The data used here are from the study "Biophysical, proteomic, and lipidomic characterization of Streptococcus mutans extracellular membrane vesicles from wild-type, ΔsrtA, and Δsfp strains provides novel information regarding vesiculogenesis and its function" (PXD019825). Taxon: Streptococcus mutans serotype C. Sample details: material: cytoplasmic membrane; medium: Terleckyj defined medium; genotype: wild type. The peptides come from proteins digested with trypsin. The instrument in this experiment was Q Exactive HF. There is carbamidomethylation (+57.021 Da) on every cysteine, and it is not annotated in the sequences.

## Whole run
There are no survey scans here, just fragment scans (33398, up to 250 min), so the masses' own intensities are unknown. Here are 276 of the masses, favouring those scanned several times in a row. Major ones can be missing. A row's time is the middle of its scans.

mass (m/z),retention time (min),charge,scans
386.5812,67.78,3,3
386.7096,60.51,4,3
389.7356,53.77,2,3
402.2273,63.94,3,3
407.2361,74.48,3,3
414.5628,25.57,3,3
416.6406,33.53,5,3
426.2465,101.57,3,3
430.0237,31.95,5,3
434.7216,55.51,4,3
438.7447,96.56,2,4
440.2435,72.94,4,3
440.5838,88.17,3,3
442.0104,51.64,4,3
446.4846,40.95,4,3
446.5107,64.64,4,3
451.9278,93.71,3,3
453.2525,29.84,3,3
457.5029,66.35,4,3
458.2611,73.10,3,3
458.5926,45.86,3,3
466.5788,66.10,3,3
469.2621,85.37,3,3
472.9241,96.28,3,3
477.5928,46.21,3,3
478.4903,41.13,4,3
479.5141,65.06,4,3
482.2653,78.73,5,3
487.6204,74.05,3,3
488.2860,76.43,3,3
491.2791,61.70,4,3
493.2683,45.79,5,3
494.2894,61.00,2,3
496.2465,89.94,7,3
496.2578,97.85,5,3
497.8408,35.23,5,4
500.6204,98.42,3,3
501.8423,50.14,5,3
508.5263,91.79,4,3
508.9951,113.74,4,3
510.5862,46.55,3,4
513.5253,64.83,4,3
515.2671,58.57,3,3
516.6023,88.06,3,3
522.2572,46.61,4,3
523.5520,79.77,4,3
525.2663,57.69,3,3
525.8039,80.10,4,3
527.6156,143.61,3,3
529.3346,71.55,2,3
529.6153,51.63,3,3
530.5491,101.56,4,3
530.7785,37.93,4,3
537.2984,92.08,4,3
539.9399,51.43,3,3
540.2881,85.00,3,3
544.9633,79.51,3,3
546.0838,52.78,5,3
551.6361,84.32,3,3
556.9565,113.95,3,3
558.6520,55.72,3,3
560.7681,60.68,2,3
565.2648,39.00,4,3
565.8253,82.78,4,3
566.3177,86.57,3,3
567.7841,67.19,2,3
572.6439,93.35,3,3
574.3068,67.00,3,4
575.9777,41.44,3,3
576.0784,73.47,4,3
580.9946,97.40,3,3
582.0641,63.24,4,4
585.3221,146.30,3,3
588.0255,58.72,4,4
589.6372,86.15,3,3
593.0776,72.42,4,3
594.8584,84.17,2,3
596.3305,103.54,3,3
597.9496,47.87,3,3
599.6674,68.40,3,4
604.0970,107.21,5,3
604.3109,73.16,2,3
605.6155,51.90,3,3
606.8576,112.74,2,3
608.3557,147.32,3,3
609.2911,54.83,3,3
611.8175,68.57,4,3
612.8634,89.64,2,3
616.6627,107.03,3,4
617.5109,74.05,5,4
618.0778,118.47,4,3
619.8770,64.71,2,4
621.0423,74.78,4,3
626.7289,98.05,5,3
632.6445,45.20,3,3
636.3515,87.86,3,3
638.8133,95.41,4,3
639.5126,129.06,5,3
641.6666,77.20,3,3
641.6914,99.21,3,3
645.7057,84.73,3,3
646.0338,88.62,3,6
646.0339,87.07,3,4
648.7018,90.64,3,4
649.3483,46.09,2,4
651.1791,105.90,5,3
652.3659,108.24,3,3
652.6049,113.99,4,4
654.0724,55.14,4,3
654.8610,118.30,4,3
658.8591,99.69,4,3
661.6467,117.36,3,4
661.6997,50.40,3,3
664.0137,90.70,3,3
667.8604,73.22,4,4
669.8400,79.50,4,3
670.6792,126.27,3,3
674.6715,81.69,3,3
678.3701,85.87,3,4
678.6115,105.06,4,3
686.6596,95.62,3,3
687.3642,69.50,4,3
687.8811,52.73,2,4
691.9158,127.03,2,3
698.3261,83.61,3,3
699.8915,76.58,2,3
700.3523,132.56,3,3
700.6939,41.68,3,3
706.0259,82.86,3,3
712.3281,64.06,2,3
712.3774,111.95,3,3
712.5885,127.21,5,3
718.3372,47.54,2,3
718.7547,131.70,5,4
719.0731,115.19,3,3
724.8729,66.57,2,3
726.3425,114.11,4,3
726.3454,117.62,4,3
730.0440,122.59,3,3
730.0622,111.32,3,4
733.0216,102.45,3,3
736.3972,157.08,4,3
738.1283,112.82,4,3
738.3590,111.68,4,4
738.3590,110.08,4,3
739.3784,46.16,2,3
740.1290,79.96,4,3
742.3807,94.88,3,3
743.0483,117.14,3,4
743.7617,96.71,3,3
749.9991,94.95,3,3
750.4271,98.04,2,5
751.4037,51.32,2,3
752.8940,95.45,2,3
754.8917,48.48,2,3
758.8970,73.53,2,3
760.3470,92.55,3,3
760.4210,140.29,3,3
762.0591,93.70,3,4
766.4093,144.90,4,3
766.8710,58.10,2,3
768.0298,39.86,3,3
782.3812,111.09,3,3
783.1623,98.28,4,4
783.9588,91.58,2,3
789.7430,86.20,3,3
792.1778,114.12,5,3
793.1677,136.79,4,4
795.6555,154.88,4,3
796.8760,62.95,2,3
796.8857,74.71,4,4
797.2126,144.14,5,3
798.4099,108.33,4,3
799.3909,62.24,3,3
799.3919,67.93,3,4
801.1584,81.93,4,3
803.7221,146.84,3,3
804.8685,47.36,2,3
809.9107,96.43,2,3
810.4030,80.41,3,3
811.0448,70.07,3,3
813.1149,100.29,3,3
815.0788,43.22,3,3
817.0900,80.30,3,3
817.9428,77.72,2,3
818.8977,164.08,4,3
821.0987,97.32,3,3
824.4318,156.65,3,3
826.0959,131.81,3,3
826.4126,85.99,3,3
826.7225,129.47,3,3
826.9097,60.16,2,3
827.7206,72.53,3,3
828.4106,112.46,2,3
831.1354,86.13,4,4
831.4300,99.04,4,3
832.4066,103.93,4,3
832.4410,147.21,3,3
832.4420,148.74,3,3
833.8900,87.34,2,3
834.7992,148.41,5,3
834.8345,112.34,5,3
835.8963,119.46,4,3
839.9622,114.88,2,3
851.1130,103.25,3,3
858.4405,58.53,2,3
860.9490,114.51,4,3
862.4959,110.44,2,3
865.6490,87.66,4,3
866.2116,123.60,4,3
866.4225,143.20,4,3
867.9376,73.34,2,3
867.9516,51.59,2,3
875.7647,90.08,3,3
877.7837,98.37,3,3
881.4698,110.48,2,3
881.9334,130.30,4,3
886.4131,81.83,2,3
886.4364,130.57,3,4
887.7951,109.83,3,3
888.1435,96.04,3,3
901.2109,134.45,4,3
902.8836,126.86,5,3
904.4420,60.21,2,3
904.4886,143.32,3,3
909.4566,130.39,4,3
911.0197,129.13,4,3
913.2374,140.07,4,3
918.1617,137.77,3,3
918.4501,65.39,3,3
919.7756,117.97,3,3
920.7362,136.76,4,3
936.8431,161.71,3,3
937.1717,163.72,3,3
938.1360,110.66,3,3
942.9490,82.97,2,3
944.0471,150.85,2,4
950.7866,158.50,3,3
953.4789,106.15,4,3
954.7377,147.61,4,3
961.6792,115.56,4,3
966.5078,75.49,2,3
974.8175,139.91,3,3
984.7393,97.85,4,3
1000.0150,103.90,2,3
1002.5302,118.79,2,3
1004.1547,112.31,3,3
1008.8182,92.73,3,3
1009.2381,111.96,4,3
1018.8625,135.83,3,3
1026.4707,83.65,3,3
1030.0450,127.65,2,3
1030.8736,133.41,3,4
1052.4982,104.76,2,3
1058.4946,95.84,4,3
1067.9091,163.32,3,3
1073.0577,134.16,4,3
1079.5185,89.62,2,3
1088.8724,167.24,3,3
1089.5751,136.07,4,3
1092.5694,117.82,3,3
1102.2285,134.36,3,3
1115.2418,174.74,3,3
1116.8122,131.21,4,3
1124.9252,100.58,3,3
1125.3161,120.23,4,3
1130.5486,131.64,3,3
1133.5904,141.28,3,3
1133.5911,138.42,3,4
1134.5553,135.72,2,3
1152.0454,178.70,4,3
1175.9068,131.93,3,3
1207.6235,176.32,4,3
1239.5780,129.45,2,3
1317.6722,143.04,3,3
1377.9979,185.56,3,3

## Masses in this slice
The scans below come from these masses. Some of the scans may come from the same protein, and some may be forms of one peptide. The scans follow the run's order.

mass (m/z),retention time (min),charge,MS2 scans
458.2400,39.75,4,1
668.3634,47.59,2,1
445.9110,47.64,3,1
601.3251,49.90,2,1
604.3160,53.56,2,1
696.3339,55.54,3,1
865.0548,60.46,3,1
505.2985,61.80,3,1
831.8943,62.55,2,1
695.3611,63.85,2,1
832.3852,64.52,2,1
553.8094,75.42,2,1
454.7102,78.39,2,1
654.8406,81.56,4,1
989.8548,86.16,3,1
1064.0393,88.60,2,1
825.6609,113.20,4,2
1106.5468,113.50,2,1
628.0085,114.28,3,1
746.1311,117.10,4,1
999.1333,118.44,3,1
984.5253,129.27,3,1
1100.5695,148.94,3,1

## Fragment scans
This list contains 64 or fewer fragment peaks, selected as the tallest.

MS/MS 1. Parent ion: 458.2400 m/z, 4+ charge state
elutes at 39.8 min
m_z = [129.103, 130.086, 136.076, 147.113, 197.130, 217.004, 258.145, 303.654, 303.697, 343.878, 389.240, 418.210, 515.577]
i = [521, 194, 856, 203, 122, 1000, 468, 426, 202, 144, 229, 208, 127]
Best match: KGYSLNDRVGTSYLEK
Match probability: 0.60
Explained peaks: [(147.113, "y1"), (389.240, "y3"), (129.103, "y1-H2O"), (130.086, "y1-NH3"), (258.145, "y2-H2O"), (418.210, "b4-H2O"), (136.076, "imm. Y")]

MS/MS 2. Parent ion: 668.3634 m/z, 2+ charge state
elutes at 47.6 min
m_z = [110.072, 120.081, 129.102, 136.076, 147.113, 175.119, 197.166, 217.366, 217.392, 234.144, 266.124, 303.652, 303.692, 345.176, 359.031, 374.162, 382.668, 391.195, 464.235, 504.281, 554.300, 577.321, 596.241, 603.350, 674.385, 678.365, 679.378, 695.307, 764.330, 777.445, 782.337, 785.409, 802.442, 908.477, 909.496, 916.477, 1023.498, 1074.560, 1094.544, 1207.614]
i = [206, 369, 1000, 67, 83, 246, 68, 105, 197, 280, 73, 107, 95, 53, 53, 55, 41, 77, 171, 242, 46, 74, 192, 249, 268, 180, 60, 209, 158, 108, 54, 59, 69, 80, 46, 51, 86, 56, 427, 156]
Best match: KLADMVTLTESK
Match probability: 0.99
Explained peaks: [(147.113, "y1"), (234.144, "y2"), (464.235, "y4"), (577.321, "y5"), (678.365, "y6"), (777.445, "y7"), (908.477, "y8"), (1023.498, "y9"), (1094.544, "y10"), (1207.614, "y11"), (129.102, "y1-H2O"), (345.176, "y3-H2O")]
Further peaks fit a co-eluting peptide: HQDTNVSFGTNQAVLTDR/3 at m/z 668.32, with y1 175.119, b2 266.124, y3 391.195, y4 504.281, b5 596.241, y5 603.350, y6 674.385, b6 695.307, y7 802.442, y10 1074.560

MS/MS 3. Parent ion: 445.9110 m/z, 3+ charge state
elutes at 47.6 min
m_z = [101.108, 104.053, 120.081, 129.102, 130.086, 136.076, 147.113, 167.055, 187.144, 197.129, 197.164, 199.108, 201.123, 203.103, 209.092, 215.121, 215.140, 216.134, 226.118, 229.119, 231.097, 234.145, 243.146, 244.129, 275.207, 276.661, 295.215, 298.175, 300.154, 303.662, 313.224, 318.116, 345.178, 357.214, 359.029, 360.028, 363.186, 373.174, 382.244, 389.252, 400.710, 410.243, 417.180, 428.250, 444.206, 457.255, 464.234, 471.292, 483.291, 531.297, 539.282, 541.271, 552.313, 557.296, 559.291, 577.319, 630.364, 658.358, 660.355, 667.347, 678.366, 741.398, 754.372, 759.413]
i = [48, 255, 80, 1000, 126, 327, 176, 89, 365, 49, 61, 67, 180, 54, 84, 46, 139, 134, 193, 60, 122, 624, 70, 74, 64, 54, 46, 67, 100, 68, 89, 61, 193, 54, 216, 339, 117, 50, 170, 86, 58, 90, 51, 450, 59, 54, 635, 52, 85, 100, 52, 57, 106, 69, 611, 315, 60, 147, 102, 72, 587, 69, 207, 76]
The same neutral mass as scan 2, in a different charge state and at about the same time. Recurring here: that scan's y1, y2, y4, y5 and y6.
Best match: KLADMVTLTESK
Match probability: 0.99
Explained peaks: [(147.113, "y1"), (234.145, "y2"), (363.186, "y3"), (464.234, "y4"), (577.319, "y5"), (678.366, "y6"), (313.224, "b3"), (428.250, "b4"), (559.291, "b5"), (658.358, "b6"), (759.413, "b7"), (129.102, "y1-H2O"), (130.086, "y1-NH3"), (216.134, "y2-H2O"), (345.178, "y3-H2O"), (660.355, "y6-H2O"), (295.215, "b3-H2O"), (410.243, "b4-H2O"), (741.398, "b7-H2O"), (101.108, "a1"), (531.297, "a5"), (630.364, "a6"), (187.144, "int TL-CO"), (197.129, "int TL-H2O"), (201.123, "int VT"), (203.103, "int TE-CO"), (215.140, "int TL"), (231.097, "int TE"), (300.154, "int LAD"), (417.180, "int ADMV"), (104.053, "imm. M")]

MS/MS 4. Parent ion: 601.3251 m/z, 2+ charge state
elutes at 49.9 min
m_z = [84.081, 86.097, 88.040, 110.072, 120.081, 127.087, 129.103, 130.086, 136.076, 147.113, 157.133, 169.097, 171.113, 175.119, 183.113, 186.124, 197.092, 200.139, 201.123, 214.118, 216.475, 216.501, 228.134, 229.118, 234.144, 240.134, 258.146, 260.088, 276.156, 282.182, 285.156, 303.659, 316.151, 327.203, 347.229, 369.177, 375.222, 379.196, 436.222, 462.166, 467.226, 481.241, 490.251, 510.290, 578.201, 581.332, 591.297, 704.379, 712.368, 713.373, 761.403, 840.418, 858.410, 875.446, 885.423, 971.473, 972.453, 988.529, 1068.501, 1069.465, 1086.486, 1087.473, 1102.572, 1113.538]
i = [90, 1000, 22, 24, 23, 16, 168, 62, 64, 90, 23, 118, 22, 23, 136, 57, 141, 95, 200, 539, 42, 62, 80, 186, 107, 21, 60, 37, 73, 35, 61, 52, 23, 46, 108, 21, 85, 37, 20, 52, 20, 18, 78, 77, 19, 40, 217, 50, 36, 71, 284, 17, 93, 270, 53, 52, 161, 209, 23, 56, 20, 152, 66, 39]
Best match: VNLNGITDVEK
Match probability: 0.99
Explained peaks: [(147.113, "y1"), (276.156, "y2"), (375.222, "y3"), (490.251, "y4"), (591.297, "y5"), (704.379, "y6"), (761.403, "y7"), (875.446, "y8"), (988.529, "y9"), (1102.572, "y10"), (214.118, "b2"), (327.203, "b3"), (129.103, "y1-H2O"), (130.086, "y1-NH3"), (258.146, "y2-H2O"), (197.092, "b2-NH3"), (481.241, "b5-NH3"), (186.124, "a2"), (171.113, "int GI"), (200.139, "int NL-CO"), (201.123, "int VE-CO"), (228.134, "int NL"), (229.118, "int VE"), (285.156, "int LNG"), (316.151, "int TDV"), (84.081, "imm. K-NH3"), (86.097, "imm. L/I"), (88.040, "imm. D")]

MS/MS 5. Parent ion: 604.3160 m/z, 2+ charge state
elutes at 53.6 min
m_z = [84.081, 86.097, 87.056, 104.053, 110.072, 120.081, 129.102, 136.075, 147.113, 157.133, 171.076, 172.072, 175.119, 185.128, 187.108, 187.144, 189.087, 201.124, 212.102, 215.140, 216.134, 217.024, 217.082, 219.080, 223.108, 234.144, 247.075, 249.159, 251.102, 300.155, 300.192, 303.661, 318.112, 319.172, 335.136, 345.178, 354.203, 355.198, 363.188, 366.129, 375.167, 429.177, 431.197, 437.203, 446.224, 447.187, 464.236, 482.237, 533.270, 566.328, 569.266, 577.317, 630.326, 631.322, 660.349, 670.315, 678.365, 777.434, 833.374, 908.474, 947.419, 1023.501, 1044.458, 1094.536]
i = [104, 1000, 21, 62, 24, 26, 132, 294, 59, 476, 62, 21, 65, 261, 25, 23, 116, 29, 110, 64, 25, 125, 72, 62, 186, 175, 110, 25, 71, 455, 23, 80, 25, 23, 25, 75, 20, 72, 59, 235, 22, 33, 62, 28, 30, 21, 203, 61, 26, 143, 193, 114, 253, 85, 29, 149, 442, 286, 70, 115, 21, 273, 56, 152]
Against scan 3, the neutral mass is about 128.09 Da lighter. Recurring here: scan 3's y1, y2, y3, y4, y5 and y6. Shifted by that mass: scan 3's b3 to 185.128 (b2 here), b4 to 300.155 (b3 here), b5 to 431.197 (b4 here).
Best match: LADMVTLTESK
Match probability: 0.99
Explained peaks: [(147.113, "y1"), (234.144, "y2"), (363.188, "y3"), (464.236, "y4"), (577.317, "y5"), (678.365, "y6"), (777.434, "y7"), (908.474, "y8"), (1023.501, "y9"), (1094.536, "y10"), (185.128, "b2"), (300.155, "b3"), (431.197, "b4"), (129.102, "y1-H2O"), (216.134, "y2-H2O"), (345.178, "y3-H2O"), (446.224, "y4-H2O"), (660.349, "y6-H2O"), (157.133, "a2"), (187.144, "int TL-CO"), (201.124, "int VT"), (215.140, "int TL"), (219.080, "int DM-CO"), (247.075, "int DM"), (318.112, "int ADM"), (447.187, "int DMVT"), (84.081, "imm. K-NH3"), (86.097, "imm. L/I"), (104.053, "imm. M")]
Further peaks fit a co-eluting peptide: SEGNYITPNYTSYSGR/3 at m/z 603.61, with y1 175.119, b2 217.082, y3 319.172, y4 482.237, y5 569.266, y6 670.315, y7 833.374, y8 947.419

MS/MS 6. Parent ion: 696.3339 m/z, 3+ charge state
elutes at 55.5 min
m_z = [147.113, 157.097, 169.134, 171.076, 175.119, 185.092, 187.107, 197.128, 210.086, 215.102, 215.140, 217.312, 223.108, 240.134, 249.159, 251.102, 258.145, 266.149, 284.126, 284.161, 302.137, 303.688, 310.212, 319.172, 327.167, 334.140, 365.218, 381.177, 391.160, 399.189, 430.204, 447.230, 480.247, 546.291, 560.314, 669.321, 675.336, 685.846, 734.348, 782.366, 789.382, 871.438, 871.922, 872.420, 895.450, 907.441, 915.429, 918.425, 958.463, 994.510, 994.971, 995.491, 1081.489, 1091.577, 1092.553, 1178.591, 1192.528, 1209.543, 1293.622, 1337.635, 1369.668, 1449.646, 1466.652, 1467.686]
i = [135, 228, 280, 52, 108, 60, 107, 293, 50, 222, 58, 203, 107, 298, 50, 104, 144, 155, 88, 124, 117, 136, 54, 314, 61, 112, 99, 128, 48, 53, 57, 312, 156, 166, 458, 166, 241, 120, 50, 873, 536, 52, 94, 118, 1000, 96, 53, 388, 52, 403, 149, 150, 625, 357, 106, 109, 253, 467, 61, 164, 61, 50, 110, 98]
Best match: VGTSYLEKQYENDLQGSR
Match probability: 0.90
Explained peaks: [(175.119, "y1"), (319.172, "y3"), (447.230, "y4"), (560.314, "y5"), (675.336, "y6"), (789.382, "y7"), (918.425, "y8"), (1081.489, "y9"), (1209.543, "y10"), (1337.635, "y11"), (669.321, "y11++"), (871.922, "y14++"), (915.429, "y15++"), (157.097, "b2"), (258.145, "b3"), (430.204, "y4-NH3"), (1192.528, "y10-NH3"), (1449.646, "y12-NH3"), (240.134, "b3-H2O"), (327.167, "b4-H2O"), (223.108, "int SY-CO"), (251.102, "int SY"), (872.420, "y14++ M+1")]
Further peaks fit a co-eluting peptide: VDSPVLSSQDFAK/2 at m/z 696.85, with y1 147.113, b2 215.102, y3 365.218, b4 399.189, y4 480.247, y7 782.366, y8 895.450, y12 1293.622

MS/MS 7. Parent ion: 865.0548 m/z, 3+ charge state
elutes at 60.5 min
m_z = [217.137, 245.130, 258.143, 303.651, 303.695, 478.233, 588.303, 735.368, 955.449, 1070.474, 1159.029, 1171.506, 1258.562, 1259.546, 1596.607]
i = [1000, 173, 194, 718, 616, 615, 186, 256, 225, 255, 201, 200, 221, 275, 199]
Best match: LMGQDYHSGMTLSTDGYKEAMEK via the M+1 peak
Match probability: 0.90
Explained peaks: [(478.233, "y4"), (735.368, "y6"), (955.449, "y8"), (1070.474, "y9"), (1258.562, "y11"), (245.130, "b2"), (258.143, "y2-H2O"), (217.137, "a2")]

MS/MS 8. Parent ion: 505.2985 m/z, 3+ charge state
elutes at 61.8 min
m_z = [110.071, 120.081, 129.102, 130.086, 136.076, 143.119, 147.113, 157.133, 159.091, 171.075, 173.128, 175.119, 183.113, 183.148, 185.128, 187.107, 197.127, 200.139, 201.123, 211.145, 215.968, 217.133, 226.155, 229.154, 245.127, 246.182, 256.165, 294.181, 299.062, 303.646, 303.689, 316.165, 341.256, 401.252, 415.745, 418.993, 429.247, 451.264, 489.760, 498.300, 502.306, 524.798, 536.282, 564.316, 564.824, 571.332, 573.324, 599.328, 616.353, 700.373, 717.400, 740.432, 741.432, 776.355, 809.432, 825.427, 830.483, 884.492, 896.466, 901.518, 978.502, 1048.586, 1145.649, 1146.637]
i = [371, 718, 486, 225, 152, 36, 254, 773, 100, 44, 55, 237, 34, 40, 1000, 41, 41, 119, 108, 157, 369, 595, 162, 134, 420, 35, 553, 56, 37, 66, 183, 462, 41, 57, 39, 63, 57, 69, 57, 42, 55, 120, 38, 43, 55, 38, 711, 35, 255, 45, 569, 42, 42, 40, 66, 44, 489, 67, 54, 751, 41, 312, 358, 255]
Best match: IAALPFALTNAQKR
Match probability: 0.99
Explained peaks: [(175.119, "y1"), (502.306, "y4"), (616.353, "y5"), (717.400, "y6"), (830.483, "y7"), (415.745, "y7++"), (901.518, "y8"), (451.264, "y8++"), (1048.586, "y9"), (524.798, "y9++"), (1145.649, "y10"), (573.324, "y10++"), (185.128, "b2"), (256.165, "b3"), (599.328, "y5-NH3"), (700.373, "y6-NH3"), (884.492, "y8-NH3"), (564.316, "y10-H2O++"), (157.133, "a2"), (183.148, "int LP-CO"), (211.145, "int LP"), (217.133, "int PF-CO"), (245.127, "int PF"), (316.165, "int PFA"), (429.247, "int ALPF"), (120.081, "imm. F")]

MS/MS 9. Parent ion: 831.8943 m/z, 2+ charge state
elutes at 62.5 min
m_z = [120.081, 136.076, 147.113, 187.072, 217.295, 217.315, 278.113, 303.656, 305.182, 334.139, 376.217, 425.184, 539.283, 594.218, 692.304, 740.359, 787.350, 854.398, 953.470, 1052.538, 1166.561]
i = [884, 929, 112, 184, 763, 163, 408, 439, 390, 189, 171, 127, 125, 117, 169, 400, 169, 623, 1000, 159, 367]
Best match: EGFYNVVNGGSYATGK
Match probability: 0.99
Explained peaks: [(147.113, "y1"), (305.182, "y3"), (376.217, "y4"), (539.283, "y5"), (740.359, "y8"), (854.398, "y9"), (953.470, "y10"), (1052.538, "y11"), (187.072, "b2"), (334.139, "b3"), (594.218, "b5-NH3"), (692.304, "b6-H2O"), (278.113, "int YN"), (425.184, "int FYN"), (120.081, "imm. F"), (136.076, "imm. Y")]

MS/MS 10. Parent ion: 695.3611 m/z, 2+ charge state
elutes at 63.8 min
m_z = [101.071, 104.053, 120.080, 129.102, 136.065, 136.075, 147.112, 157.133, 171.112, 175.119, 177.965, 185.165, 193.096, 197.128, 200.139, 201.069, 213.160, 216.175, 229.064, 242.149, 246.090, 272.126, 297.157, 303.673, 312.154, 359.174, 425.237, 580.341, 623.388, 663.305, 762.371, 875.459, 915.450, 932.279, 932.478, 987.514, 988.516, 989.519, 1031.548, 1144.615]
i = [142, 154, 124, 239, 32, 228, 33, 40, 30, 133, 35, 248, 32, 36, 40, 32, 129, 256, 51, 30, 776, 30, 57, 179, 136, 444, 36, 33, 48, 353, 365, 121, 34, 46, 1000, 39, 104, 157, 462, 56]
Best match: MNLVGIVGTNSER
Match probability: 0.99
Explained peaks: [(175.119, "y1"), (663.305, "y6"), (762.371, "y7"), (875.459, "y8"), (932.478, "y9"), (1031.548, "y10"), (246.090, "b2"), (359.174, "b3"), (915.450, "y9-NH3"), (229.064, "b2-NH3"), (171.112, "int GI"), (185.165, "int LV-CO"), (213.160, "int LV"), (104.053, "imm. M")]

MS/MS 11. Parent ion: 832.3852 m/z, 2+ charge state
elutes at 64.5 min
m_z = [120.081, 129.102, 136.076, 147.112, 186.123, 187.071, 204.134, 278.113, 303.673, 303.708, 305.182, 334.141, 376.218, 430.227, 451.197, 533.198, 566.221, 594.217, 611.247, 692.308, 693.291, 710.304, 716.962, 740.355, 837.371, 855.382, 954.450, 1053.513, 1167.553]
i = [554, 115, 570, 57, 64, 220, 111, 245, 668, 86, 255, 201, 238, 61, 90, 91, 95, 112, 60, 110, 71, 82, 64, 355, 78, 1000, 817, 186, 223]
Relative to scan 9, the neutral mass is about 0.98 Da heavier. Recurring here: scan 9's b2, b3, y1, y3, y4 and y8. Shifted by that mass: scan 9's y9 to 855.382, y10 to 954.450, y11 to 1053.513.
Best match: EGFYNVVN(+0.98)GGSYATGK
Match probability: 0.99
Explained peaks: [(147.112, "y1"), (204.134, "y2"), (305.182, "y3"), (376.218, "y4"), (740.355, "y8"), (855.382, "y9"), (954.450, "y10"), (1053.513, "y11"), (1167.553, "y12"), (187.071, "b2"), (334.141, "b3"), (611.247, "b5"), (710.304, "b6"), (129.102, "y1-H2O"), (186.123, "y2-H2O"), (837.371, "y9-H2O"), (594.217, "b5-NH3"), (692.308, "b6-H2O"), (693.291, "b6-NH3"), (278.113, "int YN"), (120.081, "imm. F"), (136.076, "imm. Y")]

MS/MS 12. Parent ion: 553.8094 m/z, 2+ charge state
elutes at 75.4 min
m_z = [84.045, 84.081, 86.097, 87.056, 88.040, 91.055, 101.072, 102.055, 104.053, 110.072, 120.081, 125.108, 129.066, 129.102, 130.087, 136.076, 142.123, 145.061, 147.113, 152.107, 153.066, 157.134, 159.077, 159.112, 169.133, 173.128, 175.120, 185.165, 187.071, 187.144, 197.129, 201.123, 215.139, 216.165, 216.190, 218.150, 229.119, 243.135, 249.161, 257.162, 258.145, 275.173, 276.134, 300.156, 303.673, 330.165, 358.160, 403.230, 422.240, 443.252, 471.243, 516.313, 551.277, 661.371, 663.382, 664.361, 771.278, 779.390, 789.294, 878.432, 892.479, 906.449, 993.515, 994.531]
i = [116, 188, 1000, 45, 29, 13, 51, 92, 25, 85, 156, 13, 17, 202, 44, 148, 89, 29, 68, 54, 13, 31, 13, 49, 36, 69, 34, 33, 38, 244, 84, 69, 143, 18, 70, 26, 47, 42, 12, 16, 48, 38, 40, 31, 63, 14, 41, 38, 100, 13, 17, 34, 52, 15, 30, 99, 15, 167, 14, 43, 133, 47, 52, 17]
Best match: LTLDLEFQK
Match probability: 0.99
Explained peaks: [(147.113, "y1"), (275.173, "y2"), (422.240, "y3"), (551.277, "y4"), (664.361, "y5"), (779.390, "y6"), (892.479, "y7"), (993.515, "y8"), (215.139, "b2"), (443.252, "b4"), (129.102, "y1-H2O"), (130.087, "y1-NH3"), (257.162, "y2-H2O"), (258.145, "y2-NH3"), (197.129, "b2-H2O"), (187.144, "a2"), (201.123, "int LD-CO"), (229.119, "int LD"), (243.135, "int LE"), (276.134, "int FQ"), (330.165, "int TLD"), (358.160, "int DLE"), (471.243, "int LDLE"), (84.045, "imm. E-H2O"), (84.081, "imm. K-NH3"), (86.097, "imm. L/I"), (88.040, "imm. D"), (101.072, "imm. Q"), (102.055, "imm. E"), (120.081, "imm. F")]
Further peaks fit a co-eluting peptide: LGEHNIDVLEGNEQFINAAK/4 at m/z 553.53, with y2 218.150, b3 300.156, y4 403.230, y5 516.313, y6 663.382, b8 878.432

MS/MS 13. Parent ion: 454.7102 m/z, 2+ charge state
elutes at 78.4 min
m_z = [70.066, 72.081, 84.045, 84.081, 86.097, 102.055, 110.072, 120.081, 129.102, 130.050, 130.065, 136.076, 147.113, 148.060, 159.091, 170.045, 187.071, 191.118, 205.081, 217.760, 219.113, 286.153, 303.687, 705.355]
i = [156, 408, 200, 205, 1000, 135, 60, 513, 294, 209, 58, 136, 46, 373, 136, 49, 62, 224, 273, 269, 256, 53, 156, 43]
Best match: AFVWEAGE
Match probability: 0.90
Explained peaks: [(148.060, "y1"), (205.081, "y2"), (219.113, "b2"), (130.050, "y1-H2O"), (187.071, "y2-H2O"), (191.118, "a2"), (286.153, "int VW"), (72.081, "imm. V"), (84.045, "imm. E-H2O"), (102.055, "imm. E"), (120.081, "imm. F"), (159.091, "imm. W")]

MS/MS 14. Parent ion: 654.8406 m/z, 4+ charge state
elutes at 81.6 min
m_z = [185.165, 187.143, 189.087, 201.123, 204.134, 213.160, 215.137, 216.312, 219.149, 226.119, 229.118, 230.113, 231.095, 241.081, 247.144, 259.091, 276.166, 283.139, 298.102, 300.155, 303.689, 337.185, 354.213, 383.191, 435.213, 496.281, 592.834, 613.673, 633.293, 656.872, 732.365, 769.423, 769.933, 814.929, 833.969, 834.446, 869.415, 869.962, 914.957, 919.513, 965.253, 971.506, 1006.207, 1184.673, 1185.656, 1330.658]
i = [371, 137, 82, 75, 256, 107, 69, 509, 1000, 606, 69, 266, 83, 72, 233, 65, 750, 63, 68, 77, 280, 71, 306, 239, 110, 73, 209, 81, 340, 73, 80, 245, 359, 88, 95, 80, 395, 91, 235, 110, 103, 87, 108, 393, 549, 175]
Best match: FVEEGLIAEGIKTNFVHVNQDTR
Match probability: 0.90
Explained peaks: [(276.166, "y2"), (633.293, "y5"), (732.365, "y6"), (869.415, "y7"), (435.213, "y7++"), (1330.658, "y11"), (814.929, "y14++"), (914.957, "y16++"), (971.506, "y17++"), (247.144, "b2"), (219.149, "a2"), (300.155, "int EGL")]

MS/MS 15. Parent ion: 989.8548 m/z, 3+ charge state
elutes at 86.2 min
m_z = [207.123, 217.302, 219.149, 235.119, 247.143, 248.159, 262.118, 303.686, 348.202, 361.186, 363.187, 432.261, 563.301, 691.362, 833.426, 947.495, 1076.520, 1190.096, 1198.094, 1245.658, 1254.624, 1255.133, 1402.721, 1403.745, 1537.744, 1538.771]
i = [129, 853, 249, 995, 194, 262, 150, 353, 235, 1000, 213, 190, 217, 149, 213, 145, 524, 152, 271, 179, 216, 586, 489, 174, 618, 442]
Best match: IAPHLVEGIYDNNKTGGLGN(+0.98)LVQSIDTK
Match probability: 0.80
Competing matches: IAPHLVEGIYDNNKTGGLGNLVQSIDTK via the M+1 peak (confidence 0.05)
Explained peaks for the leading candidate: [(248.159, "y2"), (363.187, "y3"), (563.301, "y5"), (691.362, "y6"), (1245.658, "y12"), (1403.745, "y14"), (833.426, "b15++"), (1402.721, "b27-NH3++"), (348.202, "int PHL")]

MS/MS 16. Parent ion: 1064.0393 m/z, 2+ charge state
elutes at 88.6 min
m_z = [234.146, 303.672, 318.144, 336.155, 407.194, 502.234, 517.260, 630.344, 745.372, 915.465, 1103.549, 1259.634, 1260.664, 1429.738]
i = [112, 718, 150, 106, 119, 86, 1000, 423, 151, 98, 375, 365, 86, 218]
Best match: ATYAQYGLGVSTGIDLPGESK
Match probability: 0.90
Explained peaks: [(234.146, "y2"), (517.260, "y5"), (630.344, "y6"), (745.372, "y7"), (915.465, "y9"), (1103.549, "y11"), (1259.634, "y13"), (1429.738, "y15"), (336.155, "b3"), (407.194, "b4"), (318.144, "b3-H2O")]

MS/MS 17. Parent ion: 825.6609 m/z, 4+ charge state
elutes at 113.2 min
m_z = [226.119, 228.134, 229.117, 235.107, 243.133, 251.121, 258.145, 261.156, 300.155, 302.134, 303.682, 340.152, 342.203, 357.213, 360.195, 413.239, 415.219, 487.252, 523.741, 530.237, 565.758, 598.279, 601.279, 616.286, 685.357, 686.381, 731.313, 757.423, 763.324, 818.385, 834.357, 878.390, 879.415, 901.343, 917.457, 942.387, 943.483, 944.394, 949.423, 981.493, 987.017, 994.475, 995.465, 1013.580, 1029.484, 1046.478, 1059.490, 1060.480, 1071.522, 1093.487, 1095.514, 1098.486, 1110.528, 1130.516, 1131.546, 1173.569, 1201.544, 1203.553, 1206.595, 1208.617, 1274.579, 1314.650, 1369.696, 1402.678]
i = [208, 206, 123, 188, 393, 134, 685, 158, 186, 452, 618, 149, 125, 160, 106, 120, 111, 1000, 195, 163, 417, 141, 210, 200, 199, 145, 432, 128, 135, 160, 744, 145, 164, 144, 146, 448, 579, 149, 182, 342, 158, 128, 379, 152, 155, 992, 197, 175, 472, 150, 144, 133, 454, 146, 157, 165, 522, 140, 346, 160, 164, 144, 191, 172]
Best match: FMAEHFAPQAAIEVLEIKDLPAFDEPENK
Match probability: 0.99
Explained peaks: [(261.156, "y2"), (487.252, "y4"), (616.286, "y5"), (731.313, "y6"), (878.390, "y7"), (949.423, "y8"), (1046.478, "y9"), (523.741, "y9++"), (1274.579, "y11"), (1402.678, "y12"), (763.324, "b6"), (834.357, "b7"), (1059.490, "b9"), (530.237, "b9++"), (1130.516, "b10"), (565.758, "b10++"), (1201.544, "b11"), (601.279, "b11++"), (1314.650, "b12"), (598.279, "y5-H2O"), (251.121, "a2"), (342.203, "int IEV"), (357.213, "int IKD"), (413.239, "int AIEV")]

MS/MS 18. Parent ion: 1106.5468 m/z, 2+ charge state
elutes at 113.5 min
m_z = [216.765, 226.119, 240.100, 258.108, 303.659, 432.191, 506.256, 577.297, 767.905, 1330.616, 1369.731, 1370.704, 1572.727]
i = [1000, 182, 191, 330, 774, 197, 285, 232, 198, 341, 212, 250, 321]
Best match: GVEQILNQYFNSELASGNTK
Match probability: 0.60
Explained peaks: [(506.256, "y5"), (577.297, "y6"), (1330.616, "y12"), (1572.727, "y14")]

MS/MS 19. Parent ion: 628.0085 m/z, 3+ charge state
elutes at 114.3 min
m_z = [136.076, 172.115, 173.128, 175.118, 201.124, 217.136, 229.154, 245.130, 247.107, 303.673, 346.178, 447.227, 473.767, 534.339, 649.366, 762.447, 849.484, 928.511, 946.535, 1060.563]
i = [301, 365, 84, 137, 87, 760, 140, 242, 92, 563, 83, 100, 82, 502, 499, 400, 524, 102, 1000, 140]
Best match: MIYTVTLNPSIDFIVR
Match probability: 0.99
Explained peaks: [(175.118, "y1"), (534.339, "y4"), (649.366, "y5"), (762.447, "y6"), (849.484, "y7"), (946.535, "y8"), (473.767, "y8++"), (1060.563, "y9"), (245.130, "b2"), (928.511, "y8-H2O"), (217.136, "a2"), (173.128, "int TV-CO"), (201.124, "int TV"), (136.076, "imm. Y")]

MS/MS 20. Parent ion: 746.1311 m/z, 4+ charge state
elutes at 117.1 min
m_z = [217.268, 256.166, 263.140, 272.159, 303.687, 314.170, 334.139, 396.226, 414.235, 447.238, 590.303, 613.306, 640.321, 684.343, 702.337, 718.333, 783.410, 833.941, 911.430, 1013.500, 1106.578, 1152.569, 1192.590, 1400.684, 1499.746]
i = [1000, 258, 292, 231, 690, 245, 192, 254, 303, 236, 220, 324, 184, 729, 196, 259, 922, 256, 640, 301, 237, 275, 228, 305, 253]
Best match: SALAAIADGSVDMIVGTHALIQEGVDYHK
Match probability: 0.90
Explained peaks: [(447.238, "y3"), (833.941, "y15++"), (1013.500, "y18++"), (1106.578, "y20++"), (1192.590, "y22++"), (272.159, "b3"), (414.235, "b5"), (396.226, "b5-H2O"), (1152.569, "b24-NH3++"), (256.166, "int ALA")]

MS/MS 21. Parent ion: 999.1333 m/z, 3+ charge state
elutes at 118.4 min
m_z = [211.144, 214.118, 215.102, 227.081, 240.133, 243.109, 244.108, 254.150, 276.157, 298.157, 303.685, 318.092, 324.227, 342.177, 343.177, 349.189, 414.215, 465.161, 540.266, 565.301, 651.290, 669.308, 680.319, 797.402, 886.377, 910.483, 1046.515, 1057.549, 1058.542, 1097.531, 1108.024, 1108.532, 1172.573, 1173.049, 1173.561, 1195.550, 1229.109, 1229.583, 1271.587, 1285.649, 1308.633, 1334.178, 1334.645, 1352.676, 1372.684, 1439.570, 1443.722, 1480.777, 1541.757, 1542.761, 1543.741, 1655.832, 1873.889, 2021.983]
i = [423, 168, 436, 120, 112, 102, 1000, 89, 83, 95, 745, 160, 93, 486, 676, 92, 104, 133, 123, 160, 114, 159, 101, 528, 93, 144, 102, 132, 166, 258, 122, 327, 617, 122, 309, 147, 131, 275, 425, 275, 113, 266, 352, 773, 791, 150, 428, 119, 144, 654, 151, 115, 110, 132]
Best match: WGVACGTATAFSDDLASIDFIKETYEK
Match probability: 0.90
Explained peaks: [(276.157, "y2"), (540.266, "y4"), (669.308, "y5"), (797.402, "y6"), (910.483, "y7"), (1057.549, "y8"), (1172.573, "y9"), (1285.649, "y10"), (1372.684, "y11"), (1443.722, "y12"), (1873.889, "y16"), (1046.515, "y18++"), (244.108, "b2"), (343.177, "b3"), (414.215, "b4"), (1439.570, "b14"), (651.290, "y5-H2O"), (886.377, "b9-H2O"), (318.092, "int SDD"), (465.161, "int FSDD"), (1058.542, "y8 M+1")]

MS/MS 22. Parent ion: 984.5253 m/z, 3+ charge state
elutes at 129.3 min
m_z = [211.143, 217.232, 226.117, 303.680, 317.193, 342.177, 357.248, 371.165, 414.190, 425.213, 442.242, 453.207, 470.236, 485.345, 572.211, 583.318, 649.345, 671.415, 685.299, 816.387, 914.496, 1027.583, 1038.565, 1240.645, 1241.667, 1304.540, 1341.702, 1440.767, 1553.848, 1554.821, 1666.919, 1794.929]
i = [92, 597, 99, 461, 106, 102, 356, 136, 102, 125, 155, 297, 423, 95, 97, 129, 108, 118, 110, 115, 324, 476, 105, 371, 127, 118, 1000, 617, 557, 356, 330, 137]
Best match: GAQNVIISMAGDGALLVTSDATYFAKPIK
Match probability: 0.90
Explained peaks: [(357.248, "y3"), (485.345, "y4"), (1240.645, "y11"), (1341.702, "y12"), (1440.767, "y13"), (1553.848, "y14"), (1666.919, "y15"), (1241.667, "y24++"), (371.165, "b4"), (470.236, "b5"), (583.318, "b6"), (453.207, "b5-NH3"), (442.242, "a5"), (211.143, "int PI"), (342.177, "int QNV")]
Further peaks fit a co-eluting peptide: NKPLASDVNLKVVAQQTPGFVGADLENVLNEAALVAAR/4 at m/z 983.79, with y3 317.193, y7 671.415, y9 914.496, y10 1027.583

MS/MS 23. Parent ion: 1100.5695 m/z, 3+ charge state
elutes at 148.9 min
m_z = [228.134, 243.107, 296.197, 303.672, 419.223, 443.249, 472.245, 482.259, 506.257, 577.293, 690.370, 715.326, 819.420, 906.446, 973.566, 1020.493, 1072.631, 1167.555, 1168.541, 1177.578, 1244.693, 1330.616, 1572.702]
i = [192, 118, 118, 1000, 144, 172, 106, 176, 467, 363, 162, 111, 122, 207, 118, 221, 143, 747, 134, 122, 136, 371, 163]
Best match: LTLDLEFQKGVEQILNQYFNSELASGNTK
Match probability: 0.90
Explained peaks: [(419.223, "y4"), (506.257, "y5"), (577.293, "y6"), (690.370, "y7"), (819.420, "y8"), (906.446, "y9"), (1020.493, "y10"), (1167.555, "y11"), (1330.616, "y12"), (1572.702, "y14"), (443.249, "b4"), (1244.693, "b11"), (228.134, "int LN"), (243.107, "int NQ")]

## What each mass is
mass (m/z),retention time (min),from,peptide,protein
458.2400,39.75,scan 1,KGYSLNDRVGTSYLEK (uncertain),"pbp2b, if the peptide is right"
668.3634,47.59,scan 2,KLADMVTLTESK,pbp2b
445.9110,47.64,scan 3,KLADMVTLTESK,pbp2b
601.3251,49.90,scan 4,VNLNGITDVEK,fxpB
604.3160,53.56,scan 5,LADMVTLTESK,pbp2b
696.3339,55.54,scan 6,VGTSYLEKQYENDLQGSR,pbp2b
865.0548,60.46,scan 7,LMGQDYHSGMTLSTDGYKEAMEK via the M+1 peak,pbp2b
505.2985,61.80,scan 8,IAALPFALTNAQKR,recG
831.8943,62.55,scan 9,EGFYNVVNGGSYATGK,pbp2b
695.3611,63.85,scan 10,MNLVGIVGTNSER,NADPH-dependent FMN reductase-like domain-containing protein (Q8DW89)
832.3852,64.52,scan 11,EGFYNVVN(+0.98)GGSYATGK,pbp2b
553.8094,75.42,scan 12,LTLDLEFQK,pbp2b
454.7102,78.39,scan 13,AFVWEAGE,NADPH-dependent FMN reductase-like domain-containing protein (Q8DW89)
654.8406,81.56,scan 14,FVEEGLIAEGIKTNFVHVNQDTR,fxpB
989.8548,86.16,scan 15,IAPHLVEGIYDNNKTGGLGN(+0.98)LVQSIDTK (uncertain),pbp2b
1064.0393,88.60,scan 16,ATYAQYGLGVSTGIDLPGESK,pbp2b
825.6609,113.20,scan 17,FMAEHFAPQAAIEVLEIKDLPAFDEPENK,NADPH-dependent FMN reductase-like domain-containing protein (Q8DW89)
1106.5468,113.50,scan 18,GVEQILNQYFNSELASGNTK (uncertain),"pbp2b, if the peptide is right"
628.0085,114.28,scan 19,MIYTVTLNPSIDFIVR,fxpB
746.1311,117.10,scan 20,SALAAIADGSVDMIVGTHALIQEGVDYHK,recG
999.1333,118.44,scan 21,WGVACGTATAFSDDLASIDFIKETYEK,fxpB
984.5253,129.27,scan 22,GAQNVIISMAGDGALLVTSDATYFAKPIK,fxpB
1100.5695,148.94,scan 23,LTLDLEFQKGVEQILNQYFNSELASGNTK,pbp2b

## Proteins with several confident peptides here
- Scans 2, 3, 5, 6, 7, 9, 11, 12, 15, 16 and 23: 9 peptides of Penicillin-binding protein 2b (pbp2b, Q8DVA0). These scans cover residues 109-120, 273-290, 320-348, 463-485, 488-508, 550-577 and 594-609 of its 692 residues. Scans 1 and 18 may belong here too.
- Scans 4, 14, 19, 21 and 22: 5 peptides of Tagatose-6-phosphate kinase (fxpB, Q8KWU0). These scans cover residues 1-16, 66-88, 191-201, 210-238 and 271-297 of its 303 residues.
- Scans 8 and 20: 2 peptides of ATP-dependent DNA helicase RecG (recG, Q8DSF5). These scans cover residues 246-259 and 344-372 of its 671 residues.
- Scans 10, 13 and 17: 3 peptides of NADPH-dependent FMN reductase-like domain-containing protein (SMU_179, Q8DW89). These scans cover residues 1-13, 22-50 and 193-200 of its 200 residues.